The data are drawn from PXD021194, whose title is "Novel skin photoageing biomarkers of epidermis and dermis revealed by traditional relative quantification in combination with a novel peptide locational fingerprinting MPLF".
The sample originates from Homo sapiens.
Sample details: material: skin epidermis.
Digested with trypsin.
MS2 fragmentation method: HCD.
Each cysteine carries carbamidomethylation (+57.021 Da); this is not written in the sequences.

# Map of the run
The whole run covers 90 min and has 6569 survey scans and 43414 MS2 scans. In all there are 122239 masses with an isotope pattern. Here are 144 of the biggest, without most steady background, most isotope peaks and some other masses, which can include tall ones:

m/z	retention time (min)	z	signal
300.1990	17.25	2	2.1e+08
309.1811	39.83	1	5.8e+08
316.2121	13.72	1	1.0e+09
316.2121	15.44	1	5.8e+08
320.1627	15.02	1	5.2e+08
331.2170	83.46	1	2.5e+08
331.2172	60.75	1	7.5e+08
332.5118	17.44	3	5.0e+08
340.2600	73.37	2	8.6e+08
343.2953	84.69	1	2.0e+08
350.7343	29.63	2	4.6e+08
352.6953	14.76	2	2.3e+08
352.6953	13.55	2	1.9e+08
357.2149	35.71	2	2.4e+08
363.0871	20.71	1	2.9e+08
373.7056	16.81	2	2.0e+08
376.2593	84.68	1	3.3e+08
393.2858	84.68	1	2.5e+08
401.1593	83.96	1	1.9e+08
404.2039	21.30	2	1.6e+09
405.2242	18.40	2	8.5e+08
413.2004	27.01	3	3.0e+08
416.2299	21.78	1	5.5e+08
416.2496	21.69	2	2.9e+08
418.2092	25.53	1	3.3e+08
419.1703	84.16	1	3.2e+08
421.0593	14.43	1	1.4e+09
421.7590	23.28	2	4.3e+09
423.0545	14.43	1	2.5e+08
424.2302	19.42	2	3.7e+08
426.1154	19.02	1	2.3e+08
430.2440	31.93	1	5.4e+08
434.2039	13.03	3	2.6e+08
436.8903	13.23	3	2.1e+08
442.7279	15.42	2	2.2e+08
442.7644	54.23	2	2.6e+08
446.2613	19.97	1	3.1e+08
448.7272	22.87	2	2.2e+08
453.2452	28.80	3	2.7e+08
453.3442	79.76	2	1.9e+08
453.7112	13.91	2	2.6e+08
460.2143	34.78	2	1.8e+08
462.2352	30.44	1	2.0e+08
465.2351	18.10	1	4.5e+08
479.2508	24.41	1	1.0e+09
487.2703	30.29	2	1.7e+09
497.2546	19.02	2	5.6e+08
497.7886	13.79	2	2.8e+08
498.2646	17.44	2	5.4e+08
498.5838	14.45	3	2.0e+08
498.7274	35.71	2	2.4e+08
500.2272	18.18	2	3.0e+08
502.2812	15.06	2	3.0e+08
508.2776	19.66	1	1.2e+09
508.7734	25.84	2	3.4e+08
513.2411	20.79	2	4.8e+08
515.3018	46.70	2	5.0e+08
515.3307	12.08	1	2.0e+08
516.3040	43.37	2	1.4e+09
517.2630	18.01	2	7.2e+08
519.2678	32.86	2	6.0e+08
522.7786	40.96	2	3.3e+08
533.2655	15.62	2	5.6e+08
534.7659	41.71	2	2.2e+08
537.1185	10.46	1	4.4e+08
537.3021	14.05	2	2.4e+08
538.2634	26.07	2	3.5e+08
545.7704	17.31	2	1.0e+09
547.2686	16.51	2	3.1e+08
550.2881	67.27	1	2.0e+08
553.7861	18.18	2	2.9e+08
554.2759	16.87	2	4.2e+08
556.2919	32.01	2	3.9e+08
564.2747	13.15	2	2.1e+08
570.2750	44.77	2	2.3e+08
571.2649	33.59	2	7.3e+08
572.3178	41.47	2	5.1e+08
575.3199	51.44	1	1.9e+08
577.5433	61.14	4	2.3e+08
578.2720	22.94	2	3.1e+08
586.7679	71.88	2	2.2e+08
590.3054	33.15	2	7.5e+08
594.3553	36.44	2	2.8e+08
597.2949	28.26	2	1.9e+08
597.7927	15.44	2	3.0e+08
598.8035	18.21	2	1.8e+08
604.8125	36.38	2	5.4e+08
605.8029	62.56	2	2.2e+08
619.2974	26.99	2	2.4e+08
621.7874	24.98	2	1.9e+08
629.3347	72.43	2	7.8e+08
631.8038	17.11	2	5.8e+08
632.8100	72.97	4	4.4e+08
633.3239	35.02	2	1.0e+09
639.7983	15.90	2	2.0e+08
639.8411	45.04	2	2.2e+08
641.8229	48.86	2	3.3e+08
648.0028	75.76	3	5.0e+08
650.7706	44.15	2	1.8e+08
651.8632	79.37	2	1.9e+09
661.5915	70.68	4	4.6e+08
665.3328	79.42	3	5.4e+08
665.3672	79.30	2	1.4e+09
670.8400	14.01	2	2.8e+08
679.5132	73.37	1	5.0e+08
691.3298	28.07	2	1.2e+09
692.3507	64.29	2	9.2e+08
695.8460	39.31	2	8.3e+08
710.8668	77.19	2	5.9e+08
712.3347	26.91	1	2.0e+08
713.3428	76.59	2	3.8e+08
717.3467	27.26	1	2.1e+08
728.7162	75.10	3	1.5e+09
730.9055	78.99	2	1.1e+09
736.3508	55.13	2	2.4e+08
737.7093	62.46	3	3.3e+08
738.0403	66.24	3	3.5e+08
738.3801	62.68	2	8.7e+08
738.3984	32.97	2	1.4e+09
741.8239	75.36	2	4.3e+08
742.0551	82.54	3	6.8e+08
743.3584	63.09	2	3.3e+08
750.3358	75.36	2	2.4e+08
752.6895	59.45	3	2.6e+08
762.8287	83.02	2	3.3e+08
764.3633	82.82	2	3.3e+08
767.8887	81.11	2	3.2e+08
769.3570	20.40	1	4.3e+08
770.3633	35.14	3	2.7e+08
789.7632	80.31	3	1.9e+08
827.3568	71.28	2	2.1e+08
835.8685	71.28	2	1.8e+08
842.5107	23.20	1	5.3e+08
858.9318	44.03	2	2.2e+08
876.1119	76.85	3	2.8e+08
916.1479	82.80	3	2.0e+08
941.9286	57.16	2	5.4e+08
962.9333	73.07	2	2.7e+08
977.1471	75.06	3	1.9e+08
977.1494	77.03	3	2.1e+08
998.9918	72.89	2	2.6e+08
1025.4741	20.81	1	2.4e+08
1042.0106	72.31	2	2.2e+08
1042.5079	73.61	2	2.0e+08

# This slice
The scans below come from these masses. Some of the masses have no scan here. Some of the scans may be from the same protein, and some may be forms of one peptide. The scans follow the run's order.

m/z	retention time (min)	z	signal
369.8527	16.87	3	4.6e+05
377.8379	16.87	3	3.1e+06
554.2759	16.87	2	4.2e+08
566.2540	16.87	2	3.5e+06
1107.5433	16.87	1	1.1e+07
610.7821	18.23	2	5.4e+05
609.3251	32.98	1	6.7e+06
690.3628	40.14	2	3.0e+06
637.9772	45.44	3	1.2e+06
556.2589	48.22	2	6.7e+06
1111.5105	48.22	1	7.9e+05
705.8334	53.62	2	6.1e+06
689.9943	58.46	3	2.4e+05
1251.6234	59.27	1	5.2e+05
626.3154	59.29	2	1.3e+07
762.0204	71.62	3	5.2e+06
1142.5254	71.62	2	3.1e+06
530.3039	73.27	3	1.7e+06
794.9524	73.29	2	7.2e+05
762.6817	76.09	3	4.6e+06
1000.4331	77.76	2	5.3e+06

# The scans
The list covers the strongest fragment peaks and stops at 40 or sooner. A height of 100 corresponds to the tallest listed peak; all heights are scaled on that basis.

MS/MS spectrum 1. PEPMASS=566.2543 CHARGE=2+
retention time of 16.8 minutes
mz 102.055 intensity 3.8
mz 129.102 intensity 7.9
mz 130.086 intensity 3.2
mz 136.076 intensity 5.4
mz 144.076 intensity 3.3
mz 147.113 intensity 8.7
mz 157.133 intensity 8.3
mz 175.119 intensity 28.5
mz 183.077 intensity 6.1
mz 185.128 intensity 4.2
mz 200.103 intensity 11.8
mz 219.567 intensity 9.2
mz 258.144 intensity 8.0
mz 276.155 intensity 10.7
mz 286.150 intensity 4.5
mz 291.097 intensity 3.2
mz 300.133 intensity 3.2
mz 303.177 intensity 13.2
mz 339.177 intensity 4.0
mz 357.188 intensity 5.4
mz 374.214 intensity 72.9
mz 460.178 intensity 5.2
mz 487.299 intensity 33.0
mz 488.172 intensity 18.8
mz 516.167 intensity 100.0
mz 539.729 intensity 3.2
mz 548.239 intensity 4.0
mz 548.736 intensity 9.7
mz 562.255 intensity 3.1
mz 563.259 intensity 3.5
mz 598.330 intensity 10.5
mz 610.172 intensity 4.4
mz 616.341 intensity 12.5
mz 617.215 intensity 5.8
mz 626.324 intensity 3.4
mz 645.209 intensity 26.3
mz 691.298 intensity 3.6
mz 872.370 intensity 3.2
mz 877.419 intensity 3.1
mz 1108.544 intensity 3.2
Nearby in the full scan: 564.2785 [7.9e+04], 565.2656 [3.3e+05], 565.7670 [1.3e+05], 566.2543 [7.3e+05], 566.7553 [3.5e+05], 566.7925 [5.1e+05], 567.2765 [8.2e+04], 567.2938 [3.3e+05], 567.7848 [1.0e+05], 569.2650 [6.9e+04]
Interpreted peaks:
* 175.119 = y1
* 303.177 = y2
* 374.214 = y3
* 487.299 = y4
* 616.341 = y5
* 200.103 = b2
* 516.167 = b4
* 645.209 = b5
* 286.150 = y2-NH3
* 357.188 = y3-NH3
* 598.330 = y5-H2O
* 183.077 = b2-NH3
* 488.172 = a4
* 617.215 = a5
* 157.133 = int(IA-CO)
* 185.128 = int(IA)
* 102.055 = Imm-E
* 136.076 = Imm-Y
Top candidate: AQYEEIAQR + an aluminium ion in place of three protons (+23.958 Da) (site open)
Probability: 0.90

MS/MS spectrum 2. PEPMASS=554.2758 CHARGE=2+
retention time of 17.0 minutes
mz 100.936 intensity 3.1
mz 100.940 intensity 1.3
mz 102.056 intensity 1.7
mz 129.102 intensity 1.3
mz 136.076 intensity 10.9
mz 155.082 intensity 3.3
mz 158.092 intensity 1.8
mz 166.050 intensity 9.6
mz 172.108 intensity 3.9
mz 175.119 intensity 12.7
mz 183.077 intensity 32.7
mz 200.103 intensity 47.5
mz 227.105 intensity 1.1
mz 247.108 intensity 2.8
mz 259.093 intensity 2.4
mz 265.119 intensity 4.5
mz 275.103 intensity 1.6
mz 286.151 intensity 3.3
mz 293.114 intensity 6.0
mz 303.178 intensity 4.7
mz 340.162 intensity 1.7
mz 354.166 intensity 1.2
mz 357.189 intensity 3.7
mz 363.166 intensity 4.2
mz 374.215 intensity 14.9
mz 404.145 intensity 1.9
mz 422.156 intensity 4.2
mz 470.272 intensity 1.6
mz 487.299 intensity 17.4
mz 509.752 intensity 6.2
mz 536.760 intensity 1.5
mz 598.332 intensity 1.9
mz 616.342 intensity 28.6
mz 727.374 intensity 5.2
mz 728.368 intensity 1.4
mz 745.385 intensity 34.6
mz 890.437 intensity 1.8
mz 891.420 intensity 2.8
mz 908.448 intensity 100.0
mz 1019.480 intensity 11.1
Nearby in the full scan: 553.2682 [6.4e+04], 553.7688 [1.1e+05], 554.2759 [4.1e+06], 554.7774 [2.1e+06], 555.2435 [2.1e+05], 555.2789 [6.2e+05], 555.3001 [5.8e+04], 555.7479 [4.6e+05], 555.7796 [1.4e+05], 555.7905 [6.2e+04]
Against scan 1, the neutral mass is about 23.96 Da lighter. Recurring here: that scan's b2, y1, y2, y3, y4 and y5.
Interpreted peaks:
* 175.119 = y1
* 303.178 = y2
* 374.215 = y3
* 487.299 = y4
* 616.342 = y5
* 745.385 = y6
* 908.448 = y7
* 200.103 = b2
* 363.166 = b3
* 158.092 = y1-NH3
* 286.151 = y2-NH3
* 357.189 = y3-NH3
* 470.272 = y4-NH3
* 598.332 = y5-H2O
* 727.374 = y6-H2O
* 890.437 = y7-H2O
* 891.420 = y7-NH3
* 1019.480 = y8-NH3
* 509.752 = y8-H2O 2+
* 183.077 = b2-NH3
* 172.108 = a2
* 259.093 = int(EE)
* 265.119 = int(YE-CO)
* 275.103 = int(YE-H2O)
* 293.114 = int(YE)
* 404.145 = int(YEE-H2O)
* 422.156 = int(YEE)
* 102.056 = Imm-E
* 136.076 = Imm-Y
Top candidate: AQYEEIAQR
Probability: 0.99

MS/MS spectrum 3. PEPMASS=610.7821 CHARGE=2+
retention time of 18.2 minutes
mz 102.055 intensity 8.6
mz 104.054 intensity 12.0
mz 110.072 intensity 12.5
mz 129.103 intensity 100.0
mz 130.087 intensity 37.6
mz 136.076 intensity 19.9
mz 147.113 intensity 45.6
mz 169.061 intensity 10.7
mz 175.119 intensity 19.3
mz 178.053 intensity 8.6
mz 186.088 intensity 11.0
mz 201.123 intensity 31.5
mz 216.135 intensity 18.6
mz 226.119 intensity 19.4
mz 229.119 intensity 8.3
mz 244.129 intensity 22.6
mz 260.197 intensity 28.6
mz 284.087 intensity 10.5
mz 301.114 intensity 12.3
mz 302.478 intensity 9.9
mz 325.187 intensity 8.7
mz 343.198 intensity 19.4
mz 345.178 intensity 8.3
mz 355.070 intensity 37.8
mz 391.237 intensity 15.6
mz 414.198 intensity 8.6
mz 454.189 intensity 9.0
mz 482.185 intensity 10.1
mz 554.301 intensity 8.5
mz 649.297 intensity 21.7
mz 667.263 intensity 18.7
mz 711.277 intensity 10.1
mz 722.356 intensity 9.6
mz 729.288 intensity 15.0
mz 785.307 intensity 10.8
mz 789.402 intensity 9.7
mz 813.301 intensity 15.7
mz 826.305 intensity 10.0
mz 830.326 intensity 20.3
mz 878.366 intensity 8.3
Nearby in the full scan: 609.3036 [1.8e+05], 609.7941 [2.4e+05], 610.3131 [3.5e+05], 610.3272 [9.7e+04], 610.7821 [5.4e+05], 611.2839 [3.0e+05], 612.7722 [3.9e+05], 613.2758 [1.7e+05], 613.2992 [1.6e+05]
Interpreted peaks:
* 147.113 = y1
* 260.197 = y2
* 391.237 = y3
* 554.301 = y4
* 878.366 = y7
* 244.129 = b2
* 343.198 = b3
* 482.185 = b4
* 667.263 = b6
* 830.326 = b7
* 129.103 = y1-H2O
* 130.087 = y1-NH3
* 722.356 = y6-NH3
* 226.119 = b2-H2O
* 325.187 = b3-H2O
* 813.301 = b7-NH3
* 216.135 = a2
* 454.189 = a4
* 186.088 = int(NA)
* 104.054 = Imm-M
* 136.076 = Imm-Y
Top candidate: KDVDNAYMIK and an aluminium ion in place of three protons (+23.958 Da), position not fixed by the fragments
Probability: 0.90

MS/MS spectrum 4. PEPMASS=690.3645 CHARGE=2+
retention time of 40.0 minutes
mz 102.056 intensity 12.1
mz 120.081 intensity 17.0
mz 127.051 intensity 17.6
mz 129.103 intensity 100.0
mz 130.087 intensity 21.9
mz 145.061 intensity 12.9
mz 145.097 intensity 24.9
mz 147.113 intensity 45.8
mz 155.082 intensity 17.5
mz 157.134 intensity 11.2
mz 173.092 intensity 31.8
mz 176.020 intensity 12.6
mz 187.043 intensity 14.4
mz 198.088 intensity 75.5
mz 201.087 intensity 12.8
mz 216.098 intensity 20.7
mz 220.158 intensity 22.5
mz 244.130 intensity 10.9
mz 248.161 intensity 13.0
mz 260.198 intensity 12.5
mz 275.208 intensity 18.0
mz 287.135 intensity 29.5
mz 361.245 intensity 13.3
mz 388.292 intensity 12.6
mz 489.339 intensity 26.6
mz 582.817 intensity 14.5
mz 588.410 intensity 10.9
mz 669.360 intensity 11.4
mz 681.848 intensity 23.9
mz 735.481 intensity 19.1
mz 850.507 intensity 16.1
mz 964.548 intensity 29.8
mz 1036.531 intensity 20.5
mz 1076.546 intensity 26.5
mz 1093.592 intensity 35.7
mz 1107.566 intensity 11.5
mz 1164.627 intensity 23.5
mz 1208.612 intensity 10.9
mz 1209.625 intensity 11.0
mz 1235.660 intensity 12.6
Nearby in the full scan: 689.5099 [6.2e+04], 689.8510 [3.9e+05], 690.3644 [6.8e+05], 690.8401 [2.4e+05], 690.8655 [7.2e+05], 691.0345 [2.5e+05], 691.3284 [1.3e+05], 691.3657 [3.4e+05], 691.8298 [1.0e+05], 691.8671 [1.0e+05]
Interpreted peaks:
* 147.113 = y1
* 275.208 = y2
* 388.292 = y3
* 489.339 = y4
* 588.410 = y5
* 735.481 = y6
* 850.507 = y7
* 964.548 = y8
* 1093.592 = y9
* 1164.627 = y10
* 582.817 = y10 2+
* 1235.660 = y11
* 145.061 = b1
* 216.098 = b2
* 287.135 = b3
* 129.103 = y1-H2O
* 130.087 = y1-NH3
* 198.088 = b2-H2O
* 681.848 = prec-NH3 2+
* 173.092 = int(AE-CO)
* 201.087 = int(AE)
* 102.056 = Imm-E
* 120.081 = Imm-F
Top candidate: (+43.01)-TAAENDFVTLKK
Probability: 0.90

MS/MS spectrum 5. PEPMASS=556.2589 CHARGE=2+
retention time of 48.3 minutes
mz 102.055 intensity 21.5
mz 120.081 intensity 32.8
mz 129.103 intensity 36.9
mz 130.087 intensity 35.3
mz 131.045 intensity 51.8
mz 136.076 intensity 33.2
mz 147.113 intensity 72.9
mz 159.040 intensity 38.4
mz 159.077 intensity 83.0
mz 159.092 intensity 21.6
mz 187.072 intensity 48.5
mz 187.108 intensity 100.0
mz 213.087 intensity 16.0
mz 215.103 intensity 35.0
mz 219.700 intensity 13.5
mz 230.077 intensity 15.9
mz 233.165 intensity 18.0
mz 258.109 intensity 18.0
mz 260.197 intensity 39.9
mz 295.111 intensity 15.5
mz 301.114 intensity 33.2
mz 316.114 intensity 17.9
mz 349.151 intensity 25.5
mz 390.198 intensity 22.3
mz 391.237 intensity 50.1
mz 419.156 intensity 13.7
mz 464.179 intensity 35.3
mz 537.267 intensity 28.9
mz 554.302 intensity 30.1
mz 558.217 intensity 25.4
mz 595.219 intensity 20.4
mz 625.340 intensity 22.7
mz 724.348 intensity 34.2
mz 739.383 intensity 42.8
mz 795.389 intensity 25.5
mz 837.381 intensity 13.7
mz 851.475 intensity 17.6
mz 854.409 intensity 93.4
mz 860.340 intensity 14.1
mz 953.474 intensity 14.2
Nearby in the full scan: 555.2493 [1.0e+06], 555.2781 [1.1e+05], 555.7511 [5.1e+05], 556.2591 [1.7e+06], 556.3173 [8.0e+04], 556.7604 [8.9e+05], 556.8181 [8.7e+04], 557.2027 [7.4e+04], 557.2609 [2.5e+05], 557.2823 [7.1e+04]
Compared with scan 3, the neutral mass is about 109.05 Da lighter. Shared peaks include that scan's y1, y2, y3 and y4. Shifted by that mass: scan 3's b6 to 558.217 (b5 here).
Interpreted peaks:
* 147.113 = y1
* 260.197 = y2
* 391.237 = y3
* 554.302 = y4
* 625.340 = y5
* 739.383 = y6
* 854.409 = y7
* 953.474 = y8
* 159.040 = b1
* 258.109 = b2
* 558.217 = b5
* 129.103 = y1-H2O
* 130.087 = y1-NH3
* 837.381 = y7-NH3
* 131.045 = a1
* 187.108 = int(VD-CO)
* 215.103 = int(VD)
* 230.077 = int(DN)
* 295.111 = int(YM)
* 301.114 = int(DNA)
* 349.151 = int(NAY)
* 464.179 = int(DNAY)
* 136.076 = Imm-Y
Top candidate: (+43.01)-DVDNAYMIK
Probability: 0.90

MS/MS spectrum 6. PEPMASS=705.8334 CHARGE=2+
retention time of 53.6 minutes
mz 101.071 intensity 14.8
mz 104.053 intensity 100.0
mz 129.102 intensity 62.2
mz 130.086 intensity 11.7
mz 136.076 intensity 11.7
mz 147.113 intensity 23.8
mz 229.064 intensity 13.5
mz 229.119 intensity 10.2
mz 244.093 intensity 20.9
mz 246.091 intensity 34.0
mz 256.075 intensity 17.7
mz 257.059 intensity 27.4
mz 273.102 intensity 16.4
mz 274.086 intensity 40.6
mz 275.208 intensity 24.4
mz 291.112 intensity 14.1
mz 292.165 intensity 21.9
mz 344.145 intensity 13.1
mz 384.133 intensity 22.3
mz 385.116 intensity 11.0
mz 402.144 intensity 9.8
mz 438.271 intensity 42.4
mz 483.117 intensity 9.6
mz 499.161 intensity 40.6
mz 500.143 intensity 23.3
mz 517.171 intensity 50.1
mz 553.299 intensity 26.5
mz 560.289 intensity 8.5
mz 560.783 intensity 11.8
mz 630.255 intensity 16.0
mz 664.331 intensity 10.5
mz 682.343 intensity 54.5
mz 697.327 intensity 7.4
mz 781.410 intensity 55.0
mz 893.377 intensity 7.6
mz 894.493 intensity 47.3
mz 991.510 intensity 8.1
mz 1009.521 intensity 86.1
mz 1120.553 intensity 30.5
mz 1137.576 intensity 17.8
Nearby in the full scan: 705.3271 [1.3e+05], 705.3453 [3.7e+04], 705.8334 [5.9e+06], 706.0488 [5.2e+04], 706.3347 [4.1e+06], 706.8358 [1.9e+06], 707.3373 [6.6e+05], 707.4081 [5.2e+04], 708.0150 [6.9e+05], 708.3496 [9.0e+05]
Interpreted peaks: no ion series assigned
Top candidate: unassigned

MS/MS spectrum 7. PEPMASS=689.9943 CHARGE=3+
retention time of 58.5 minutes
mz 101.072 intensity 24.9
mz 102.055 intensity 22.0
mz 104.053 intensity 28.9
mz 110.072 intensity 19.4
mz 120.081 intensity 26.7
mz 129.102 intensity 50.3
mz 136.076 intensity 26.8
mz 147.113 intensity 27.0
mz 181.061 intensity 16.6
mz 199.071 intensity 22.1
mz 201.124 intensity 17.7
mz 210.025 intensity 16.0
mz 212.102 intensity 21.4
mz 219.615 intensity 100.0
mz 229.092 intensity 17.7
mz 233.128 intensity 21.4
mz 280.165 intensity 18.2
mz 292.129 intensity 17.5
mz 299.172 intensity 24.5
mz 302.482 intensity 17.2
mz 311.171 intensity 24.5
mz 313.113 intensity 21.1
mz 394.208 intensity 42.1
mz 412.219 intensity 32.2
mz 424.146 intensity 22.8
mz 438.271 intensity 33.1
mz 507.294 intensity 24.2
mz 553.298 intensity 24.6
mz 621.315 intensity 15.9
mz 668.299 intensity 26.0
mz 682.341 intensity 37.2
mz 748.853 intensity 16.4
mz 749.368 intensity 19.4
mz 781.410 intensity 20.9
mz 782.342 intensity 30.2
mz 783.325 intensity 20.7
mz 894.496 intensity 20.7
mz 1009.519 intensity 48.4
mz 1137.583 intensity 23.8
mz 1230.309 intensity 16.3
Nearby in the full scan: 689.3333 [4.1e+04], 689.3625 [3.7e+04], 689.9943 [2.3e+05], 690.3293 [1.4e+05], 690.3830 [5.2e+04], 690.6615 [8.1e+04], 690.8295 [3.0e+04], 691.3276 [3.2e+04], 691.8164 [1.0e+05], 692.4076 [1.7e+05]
Interpreted peaks:
* 147.113 = y1
* 438.271 = y3
* 553.298 = y4
* 682.341 = y5
* 781.410 = y6
* 894.496 = y7
* 1009.519 = y8
* 1137.583 = y9
* 748.853 = y12 2+
* 129.102 = y1-H2O
* 313.113 = b3-NH3
* 668.299 = b6-H2O
* 782.342 = b7-H2O
* 783.325 = b7-NH3
* 101.072 = a1
* 229.092 = int(NN)
* 102.055 = Imm-E
* 104.053 = Imm-M
* 136.076 = Imm-Y
Top candidate: QNSELNNMQDLVEDYKK
Probability: 0.99

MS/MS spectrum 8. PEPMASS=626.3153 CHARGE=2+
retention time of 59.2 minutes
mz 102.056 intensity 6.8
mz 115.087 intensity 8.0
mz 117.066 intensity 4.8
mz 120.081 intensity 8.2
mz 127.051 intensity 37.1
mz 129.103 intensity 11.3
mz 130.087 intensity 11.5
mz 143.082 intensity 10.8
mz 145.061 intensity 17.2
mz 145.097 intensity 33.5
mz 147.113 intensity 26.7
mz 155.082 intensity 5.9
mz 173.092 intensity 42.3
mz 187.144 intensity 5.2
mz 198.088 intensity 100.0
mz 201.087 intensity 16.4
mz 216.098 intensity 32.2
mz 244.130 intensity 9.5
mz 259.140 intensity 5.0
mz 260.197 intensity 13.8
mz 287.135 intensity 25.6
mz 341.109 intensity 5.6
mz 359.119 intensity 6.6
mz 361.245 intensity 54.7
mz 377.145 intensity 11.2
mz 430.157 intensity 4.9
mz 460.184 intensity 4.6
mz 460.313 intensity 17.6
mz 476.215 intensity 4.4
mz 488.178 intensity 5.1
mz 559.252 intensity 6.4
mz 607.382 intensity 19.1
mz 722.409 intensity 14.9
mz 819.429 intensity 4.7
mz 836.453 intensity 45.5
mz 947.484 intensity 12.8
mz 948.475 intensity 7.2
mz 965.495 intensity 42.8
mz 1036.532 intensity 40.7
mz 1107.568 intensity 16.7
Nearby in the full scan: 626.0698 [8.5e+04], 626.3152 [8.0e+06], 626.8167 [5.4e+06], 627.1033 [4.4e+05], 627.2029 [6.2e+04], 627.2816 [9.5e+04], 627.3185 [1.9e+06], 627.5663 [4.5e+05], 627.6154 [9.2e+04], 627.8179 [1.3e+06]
Against scan 4, the neutral mass is about 128.10 Da lighter. The peaks in common include that scan's b1, b2, b3 and y1. Moved by the same mass: scan 4's y3 to 260.197 (y2 here), y4 to 361.245 (y3 here), y5 to 460.313 (y4 here), y6 to 607.382 (y5 here), y7 to 722.409 (y6 here).
Interpreted peaks:
* 147.113 = y1
* 260.197 = y2
* 361.245 = y3
* 460.313 = y4
* 607.382 = y5
* 722.409 = y6
* 836.453 = y7
* 965.495 = y8
* 1036.532 = y9
* 1107.568 = y10
* 145.061 = b1
* 216.098 = b2
* 287.135 = b3
* 129.103 = y1-H2O
* 130.087 = y1-NH3
* 819.429 = y7-NH3
* 947.484 = y8-H2O
* 948.475 = y8-NH3
* 198.088 = b2-H2O
* 117.066 = a1
* 259.140 = a3
* 115.087 = int(AA-CO)
* 143.082 = int(AA)
* 173.092 = int(AE-CO)
* 201.087 = int(AE)
* 341.109 = int(END-H2O)
* 359.119 = int(END)
* 377.145 = int(NDF)
* 430.157 = int(AEND)
* 476.215 = int(NDFV)
* 102.056 = Imm-E
* 120.081 = Imm-F
Top candidate: (+43.01)-TAAENDFVTLK
Probability: 0.90

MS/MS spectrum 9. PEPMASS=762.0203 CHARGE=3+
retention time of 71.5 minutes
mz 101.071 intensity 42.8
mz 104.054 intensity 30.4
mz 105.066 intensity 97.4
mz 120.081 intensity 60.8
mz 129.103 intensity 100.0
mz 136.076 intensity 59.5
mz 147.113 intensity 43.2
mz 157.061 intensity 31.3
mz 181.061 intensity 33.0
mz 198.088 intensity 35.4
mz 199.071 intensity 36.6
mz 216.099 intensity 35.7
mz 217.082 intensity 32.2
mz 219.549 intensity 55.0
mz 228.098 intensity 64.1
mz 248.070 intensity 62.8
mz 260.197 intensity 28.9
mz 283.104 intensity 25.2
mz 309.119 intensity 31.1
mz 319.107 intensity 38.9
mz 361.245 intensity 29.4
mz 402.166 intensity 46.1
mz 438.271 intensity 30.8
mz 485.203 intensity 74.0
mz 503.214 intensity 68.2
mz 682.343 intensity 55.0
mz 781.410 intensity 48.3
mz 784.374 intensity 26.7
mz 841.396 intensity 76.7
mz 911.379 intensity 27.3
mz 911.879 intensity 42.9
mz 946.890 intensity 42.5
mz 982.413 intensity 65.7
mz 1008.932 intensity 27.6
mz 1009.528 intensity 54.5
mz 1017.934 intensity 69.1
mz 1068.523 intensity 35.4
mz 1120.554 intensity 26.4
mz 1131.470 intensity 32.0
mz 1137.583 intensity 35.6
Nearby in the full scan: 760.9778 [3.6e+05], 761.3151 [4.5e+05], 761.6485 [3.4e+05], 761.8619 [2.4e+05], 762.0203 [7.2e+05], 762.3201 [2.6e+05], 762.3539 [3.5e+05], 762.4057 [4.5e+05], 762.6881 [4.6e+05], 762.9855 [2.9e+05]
Interpreted peaks:
* 147.113 = y1
* 438.271 = y3
* 682.343 = y5
* 781.410 = y6
* 1009.528 = y8
* 1137.583 = y9
* 217.082 = b2
* 129.103 = y1-H2O
* 1120.554 = y9-NH3
* 199.071 = b2-H2O
* 101.071 = Imm-Q
* 104.054 = Imm-M
* 136.076 = Imm-Y
Top candidate: (+27.99)-TSQNSELNNMQDLVEDYKK
Probability: 0.35

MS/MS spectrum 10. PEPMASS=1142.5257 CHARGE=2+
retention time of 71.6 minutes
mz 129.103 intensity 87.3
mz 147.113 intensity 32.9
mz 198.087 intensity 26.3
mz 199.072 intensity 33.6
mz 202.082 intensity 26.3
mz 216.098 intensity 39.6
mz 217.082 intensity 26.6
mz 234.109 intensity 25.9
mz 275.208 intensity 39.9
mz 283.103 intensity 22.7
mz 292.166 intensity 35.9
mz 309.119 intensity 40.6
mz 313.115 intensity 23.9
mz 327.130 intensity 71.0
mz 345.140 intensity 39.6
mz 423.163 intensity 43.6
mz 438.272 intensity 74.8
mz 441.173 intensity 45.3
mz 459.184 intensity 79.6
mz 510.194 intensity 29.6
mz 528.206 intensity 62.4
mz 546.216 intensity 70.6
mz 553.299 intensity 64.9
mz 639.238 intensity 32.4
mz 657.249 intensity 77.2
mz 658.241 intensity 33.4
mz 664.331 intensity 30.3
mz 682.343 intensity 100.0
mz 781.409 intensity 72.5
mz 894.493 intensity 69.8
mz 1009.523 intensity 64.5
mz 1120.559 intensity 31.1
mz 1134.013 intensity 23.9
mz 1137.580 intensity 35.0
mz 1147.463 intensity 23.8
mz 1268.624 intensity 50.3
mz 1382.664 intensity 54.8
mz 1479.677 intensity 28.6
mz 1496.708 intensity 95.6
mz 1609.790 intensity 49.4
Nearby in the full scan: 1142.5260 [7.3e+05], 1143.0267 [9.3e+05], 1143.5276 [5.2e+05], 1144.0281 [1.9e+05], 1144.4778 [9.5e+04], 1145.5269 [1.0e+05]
Compared with scan 7, the neutral mass is about 216.08 Da heavier. Recurring here: scan 7's y1, y3, y4, y5, y6, y7, y8 and y9.
Interpreted peaks:
* 147.113 = y1
* 275.208 = y2
* 438.272 = y3
* 553.299 = y4
* 682.343 = y5
* 781.409 = y6
* 894.493 = y7
* 1009.523 = y8
* 1137.580 = y9
* 1268.624 = y10
* 1382.664 = y11
* 1496.708 = y12
* 1609.790 = y13
* 217.082 = b2
* 345.140 = b3
* 459.184 = b4
* 546.216 = b5
* 1147.463 = b10
* 129.103 = y1-H2O
* 664.331 = y5-H2O
* 1120.559 = y9-NH3
* 1479.677 = y12-NH3
* 199.072 = b2-H2O
* 327.130 = b3-H2O
* 441.173 = b4-H2O
* 528.206 = b5-H2O
* 657.249 = b6-H2O
* 1134.013 = prec-NH3 2+
* 198.087 = int(SQ-H2O)
* 202.082 = int(NS)
* 216.098 = int(SQ)
* 292.166 = int(YK)
Top candidate: (+27.99)-TSQNSELNNMQDLVEDYKK
Probability: 0.90

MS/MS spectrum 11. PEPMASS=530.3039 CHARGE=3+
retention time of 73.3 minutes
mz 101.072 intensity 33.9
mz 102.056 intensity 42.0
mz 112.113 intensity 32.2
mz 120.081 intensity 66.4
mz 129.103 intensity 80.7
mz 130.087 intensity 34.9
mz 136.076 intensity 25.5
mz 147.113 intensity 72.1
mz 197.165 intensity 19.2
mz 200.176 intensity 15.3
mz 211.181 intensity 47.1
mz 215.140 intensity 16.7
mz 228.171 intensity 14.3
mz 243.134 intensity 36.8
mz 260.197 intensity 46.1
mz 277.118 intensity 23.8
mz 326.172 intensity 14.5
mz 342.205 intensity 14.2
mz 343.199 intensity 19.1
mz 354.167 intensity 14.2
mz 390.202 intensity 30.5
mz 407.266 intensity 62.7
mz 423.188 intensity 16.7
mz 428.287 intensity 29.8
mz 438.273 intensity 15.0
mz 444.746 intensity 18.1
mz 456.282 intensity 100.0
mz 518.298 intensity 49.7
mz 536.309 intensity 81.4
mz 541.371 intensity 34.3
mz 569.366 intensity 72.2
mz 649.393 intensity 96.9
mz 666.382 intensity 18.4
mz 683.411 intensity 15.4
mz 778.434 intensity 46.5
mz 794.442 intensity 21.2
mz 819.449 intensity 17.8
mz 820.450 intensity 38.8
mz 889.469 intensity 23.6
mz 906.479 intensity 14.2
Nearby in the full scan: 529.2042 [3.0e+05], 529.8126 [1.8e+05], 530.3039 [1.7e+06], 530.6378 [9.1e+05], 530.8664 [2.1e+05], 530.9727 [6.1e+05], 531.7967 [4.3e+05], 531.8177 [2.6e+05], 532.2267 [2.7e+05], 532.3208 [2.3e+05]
Interpreted peaks:
* 147.113 = y1
* 260.197 = y2
* 407.266 = y3
* 536.309 = y4
* 649.393 = y5
* 778.434 = y6
* 228.171 = b2
* 343.199 = b3
* 456.282 = b4
* 569.366 = b5
* 683.411 = b6
* 342.205 = b6 2+
* 129.103 = y1-H2O
* 130.087 = y1-NH3
* 518.298 = y4-H2O
* 889.469 = y7-NH3
* 444.746 = y7-H2O 2+
* 326.172 = b3-NH3
* 438.273 = b4-H2O
* 666.382 = b6-NH3
* 794.442 = b7-NH3
* 200.176 = a2
* 428.287 = a4
* 541.371 = a5
* 215.140 = int(EI-CO)
* 243.134 = int(EI)
* 277.118 = int(EF)
* 390.202 = int(IEF)
* 101.072 = Imm-Q
* 102.056 = Imm-E
* 120.081 = Imm-F
Top candidate: KVDLLNQEIEFLK
Probability: 0.99

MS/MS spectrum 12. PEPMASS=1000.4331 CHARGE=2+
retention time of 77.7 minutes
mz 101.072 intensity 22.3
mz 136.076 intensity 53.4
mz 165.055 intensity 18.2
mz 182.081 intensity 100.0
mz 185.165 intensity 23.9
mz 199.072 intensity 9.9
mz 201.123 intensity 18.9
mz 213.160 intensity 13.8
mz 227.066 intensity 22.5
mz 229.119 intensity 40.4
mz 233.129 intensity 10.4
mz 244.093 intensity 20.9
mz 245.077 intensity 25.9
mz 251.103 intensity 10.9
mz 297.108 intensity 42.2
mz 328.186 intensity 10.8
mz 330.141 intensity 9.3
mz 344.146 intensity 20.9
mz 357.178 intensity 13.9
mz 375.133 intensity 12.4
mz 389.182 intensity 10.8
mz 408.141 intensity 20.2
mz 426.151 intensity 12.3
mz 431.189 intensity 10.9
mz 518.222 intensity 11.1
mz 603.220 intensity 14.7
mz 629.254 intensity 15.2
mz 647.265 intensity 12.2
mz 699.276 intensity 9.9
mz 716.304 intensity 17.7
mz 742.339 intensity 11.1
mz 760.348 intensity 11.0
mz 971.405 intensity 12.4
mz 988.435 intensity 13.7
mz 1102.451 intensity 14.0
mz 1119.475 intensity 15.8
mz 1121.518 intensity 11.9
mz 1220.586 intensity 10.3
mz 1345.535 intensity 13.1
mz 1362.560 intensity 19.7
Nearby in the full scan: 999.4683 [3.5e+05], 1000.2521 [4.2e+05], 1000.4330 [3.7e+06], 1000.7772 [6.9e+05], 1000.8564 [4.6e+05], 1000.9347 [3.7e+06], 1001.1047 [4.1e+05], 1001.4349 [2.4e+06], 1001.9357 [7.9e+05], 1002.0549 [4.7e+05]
Interpreted peaks:
* 182.081 = y1
* 297.108 = y2
* 426.151 = y3
* 431.189 = b4
* 518.222 = b5
* 647.265 = b6
* 760.348 = b7
* 988.435 = b9
* 1119.475 = b10
* 1362.560 = b12
* 408.141 = y3-H2O
* 629.254 = b6-H2O
* 742.339 = b7-H2O
* 971.405 = b9-NH3
* 1102.451 = b10-NH3
* 1345.535 = b12-NH3
* 185.165 = int(LV-CO)
* 201.123 = int(DL-CO)
* 213.160 = int(LV)
* 227.066 = int(ED-H2O)
* 229.119 = int(DL)
* 244.093 = int(QD)
* 245.077 = int(ED)
* 328.186 = int(DLV)
* 330.141 = int(SQN)
* 344.146 = int(VED)
* 357.178 = int(ELN)
* 375.133 = int(MQD)
* 101.072 = Imm-Q
* 136.076 = Imm-Y
Top candidate: TSQNSELNNMQDLVEDY
Probability: 0.99

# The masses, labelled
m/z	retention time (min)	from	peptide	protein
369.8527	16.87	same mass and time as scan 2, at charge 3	AQYEEIAQR	KRT2 (or a close relative)
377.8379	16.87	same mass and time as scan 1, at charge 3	AQYEEIAQR with an aluminium ion in place of three protons (+23.958 Da) (unlocalised)	KRT2 (or a close relative)
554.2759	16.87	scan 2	AQYEEIAQR	KRT2 (or a close relative)
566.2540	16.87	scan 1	AQYEEIAQR and an aluminium ion in place of three protons (+23.958 Da), position not fixed by the fragments	KRT2 (or a close relative)
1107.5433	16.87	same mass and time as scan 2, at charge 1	AQYEEIAQR	KRT2 (or a close relative)
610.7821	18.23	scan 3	KDVDNAYMIK with an aluminium ion in place of three protons (+23.958 Da) (unlocalised)	KRT2 (or a close relative)
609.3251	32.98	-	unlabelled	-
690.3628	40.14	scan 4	(+43.01)-TAAENDFVTLKK	KRT2 (or a close relative)
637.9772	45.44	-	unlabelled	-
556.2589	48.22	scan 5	(+43.01)-DVDNAYMIK	KRT2 (or a close relative)
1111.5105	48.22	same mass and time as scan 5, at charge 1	(+43.01)-DVDNAYMIK	KRT2 (or a close relative)
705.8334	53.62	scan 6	unlabelled	-
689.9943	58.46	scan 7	QNSELNNMQDLVEDYKK	KRT2 (or a close relative)
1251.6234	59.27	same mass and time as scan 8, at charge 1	(+43.01)-TAAENDFVTLK	KRT2 (or a close relative)
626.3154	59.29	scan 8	(+43.01)-TAAENDFVTLK	KRT2 (or a close relative)
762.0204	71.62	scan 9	(+27.99)-TSQNSELNNMQDLVEDYKK (only a guess)	KRT2 (or a close relative), if the peptide is right
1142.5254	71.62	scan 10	(+27.99)-TSQNSELNNMQDLVEDYKK	KRT2 (or a close relative)
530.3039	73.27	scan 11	KVDLLNQEIEFLK	KRT2 (or a close relative)
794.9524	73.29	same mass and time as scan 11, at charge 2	KVDLLNQEIEFLK	KRT2 (or a close relative)
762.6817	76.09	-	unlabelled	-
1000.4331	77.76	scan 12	TSQNSELNNMQDLVEDY	KRT2 (or a close relative)

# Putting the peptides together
- Scans 1, 2, 3, 4, 5, 7, 8, 10, 11 and 12: 9 peptides of Keratin, type II cytoskeletal 2 epidermal (KRT2, P35908). These scans cover residues 248-266, 276-296, 302-314 and 354-362 of its 639 residues. 1 of the peptides could also come from a close relative. Scan 9 may belong here too.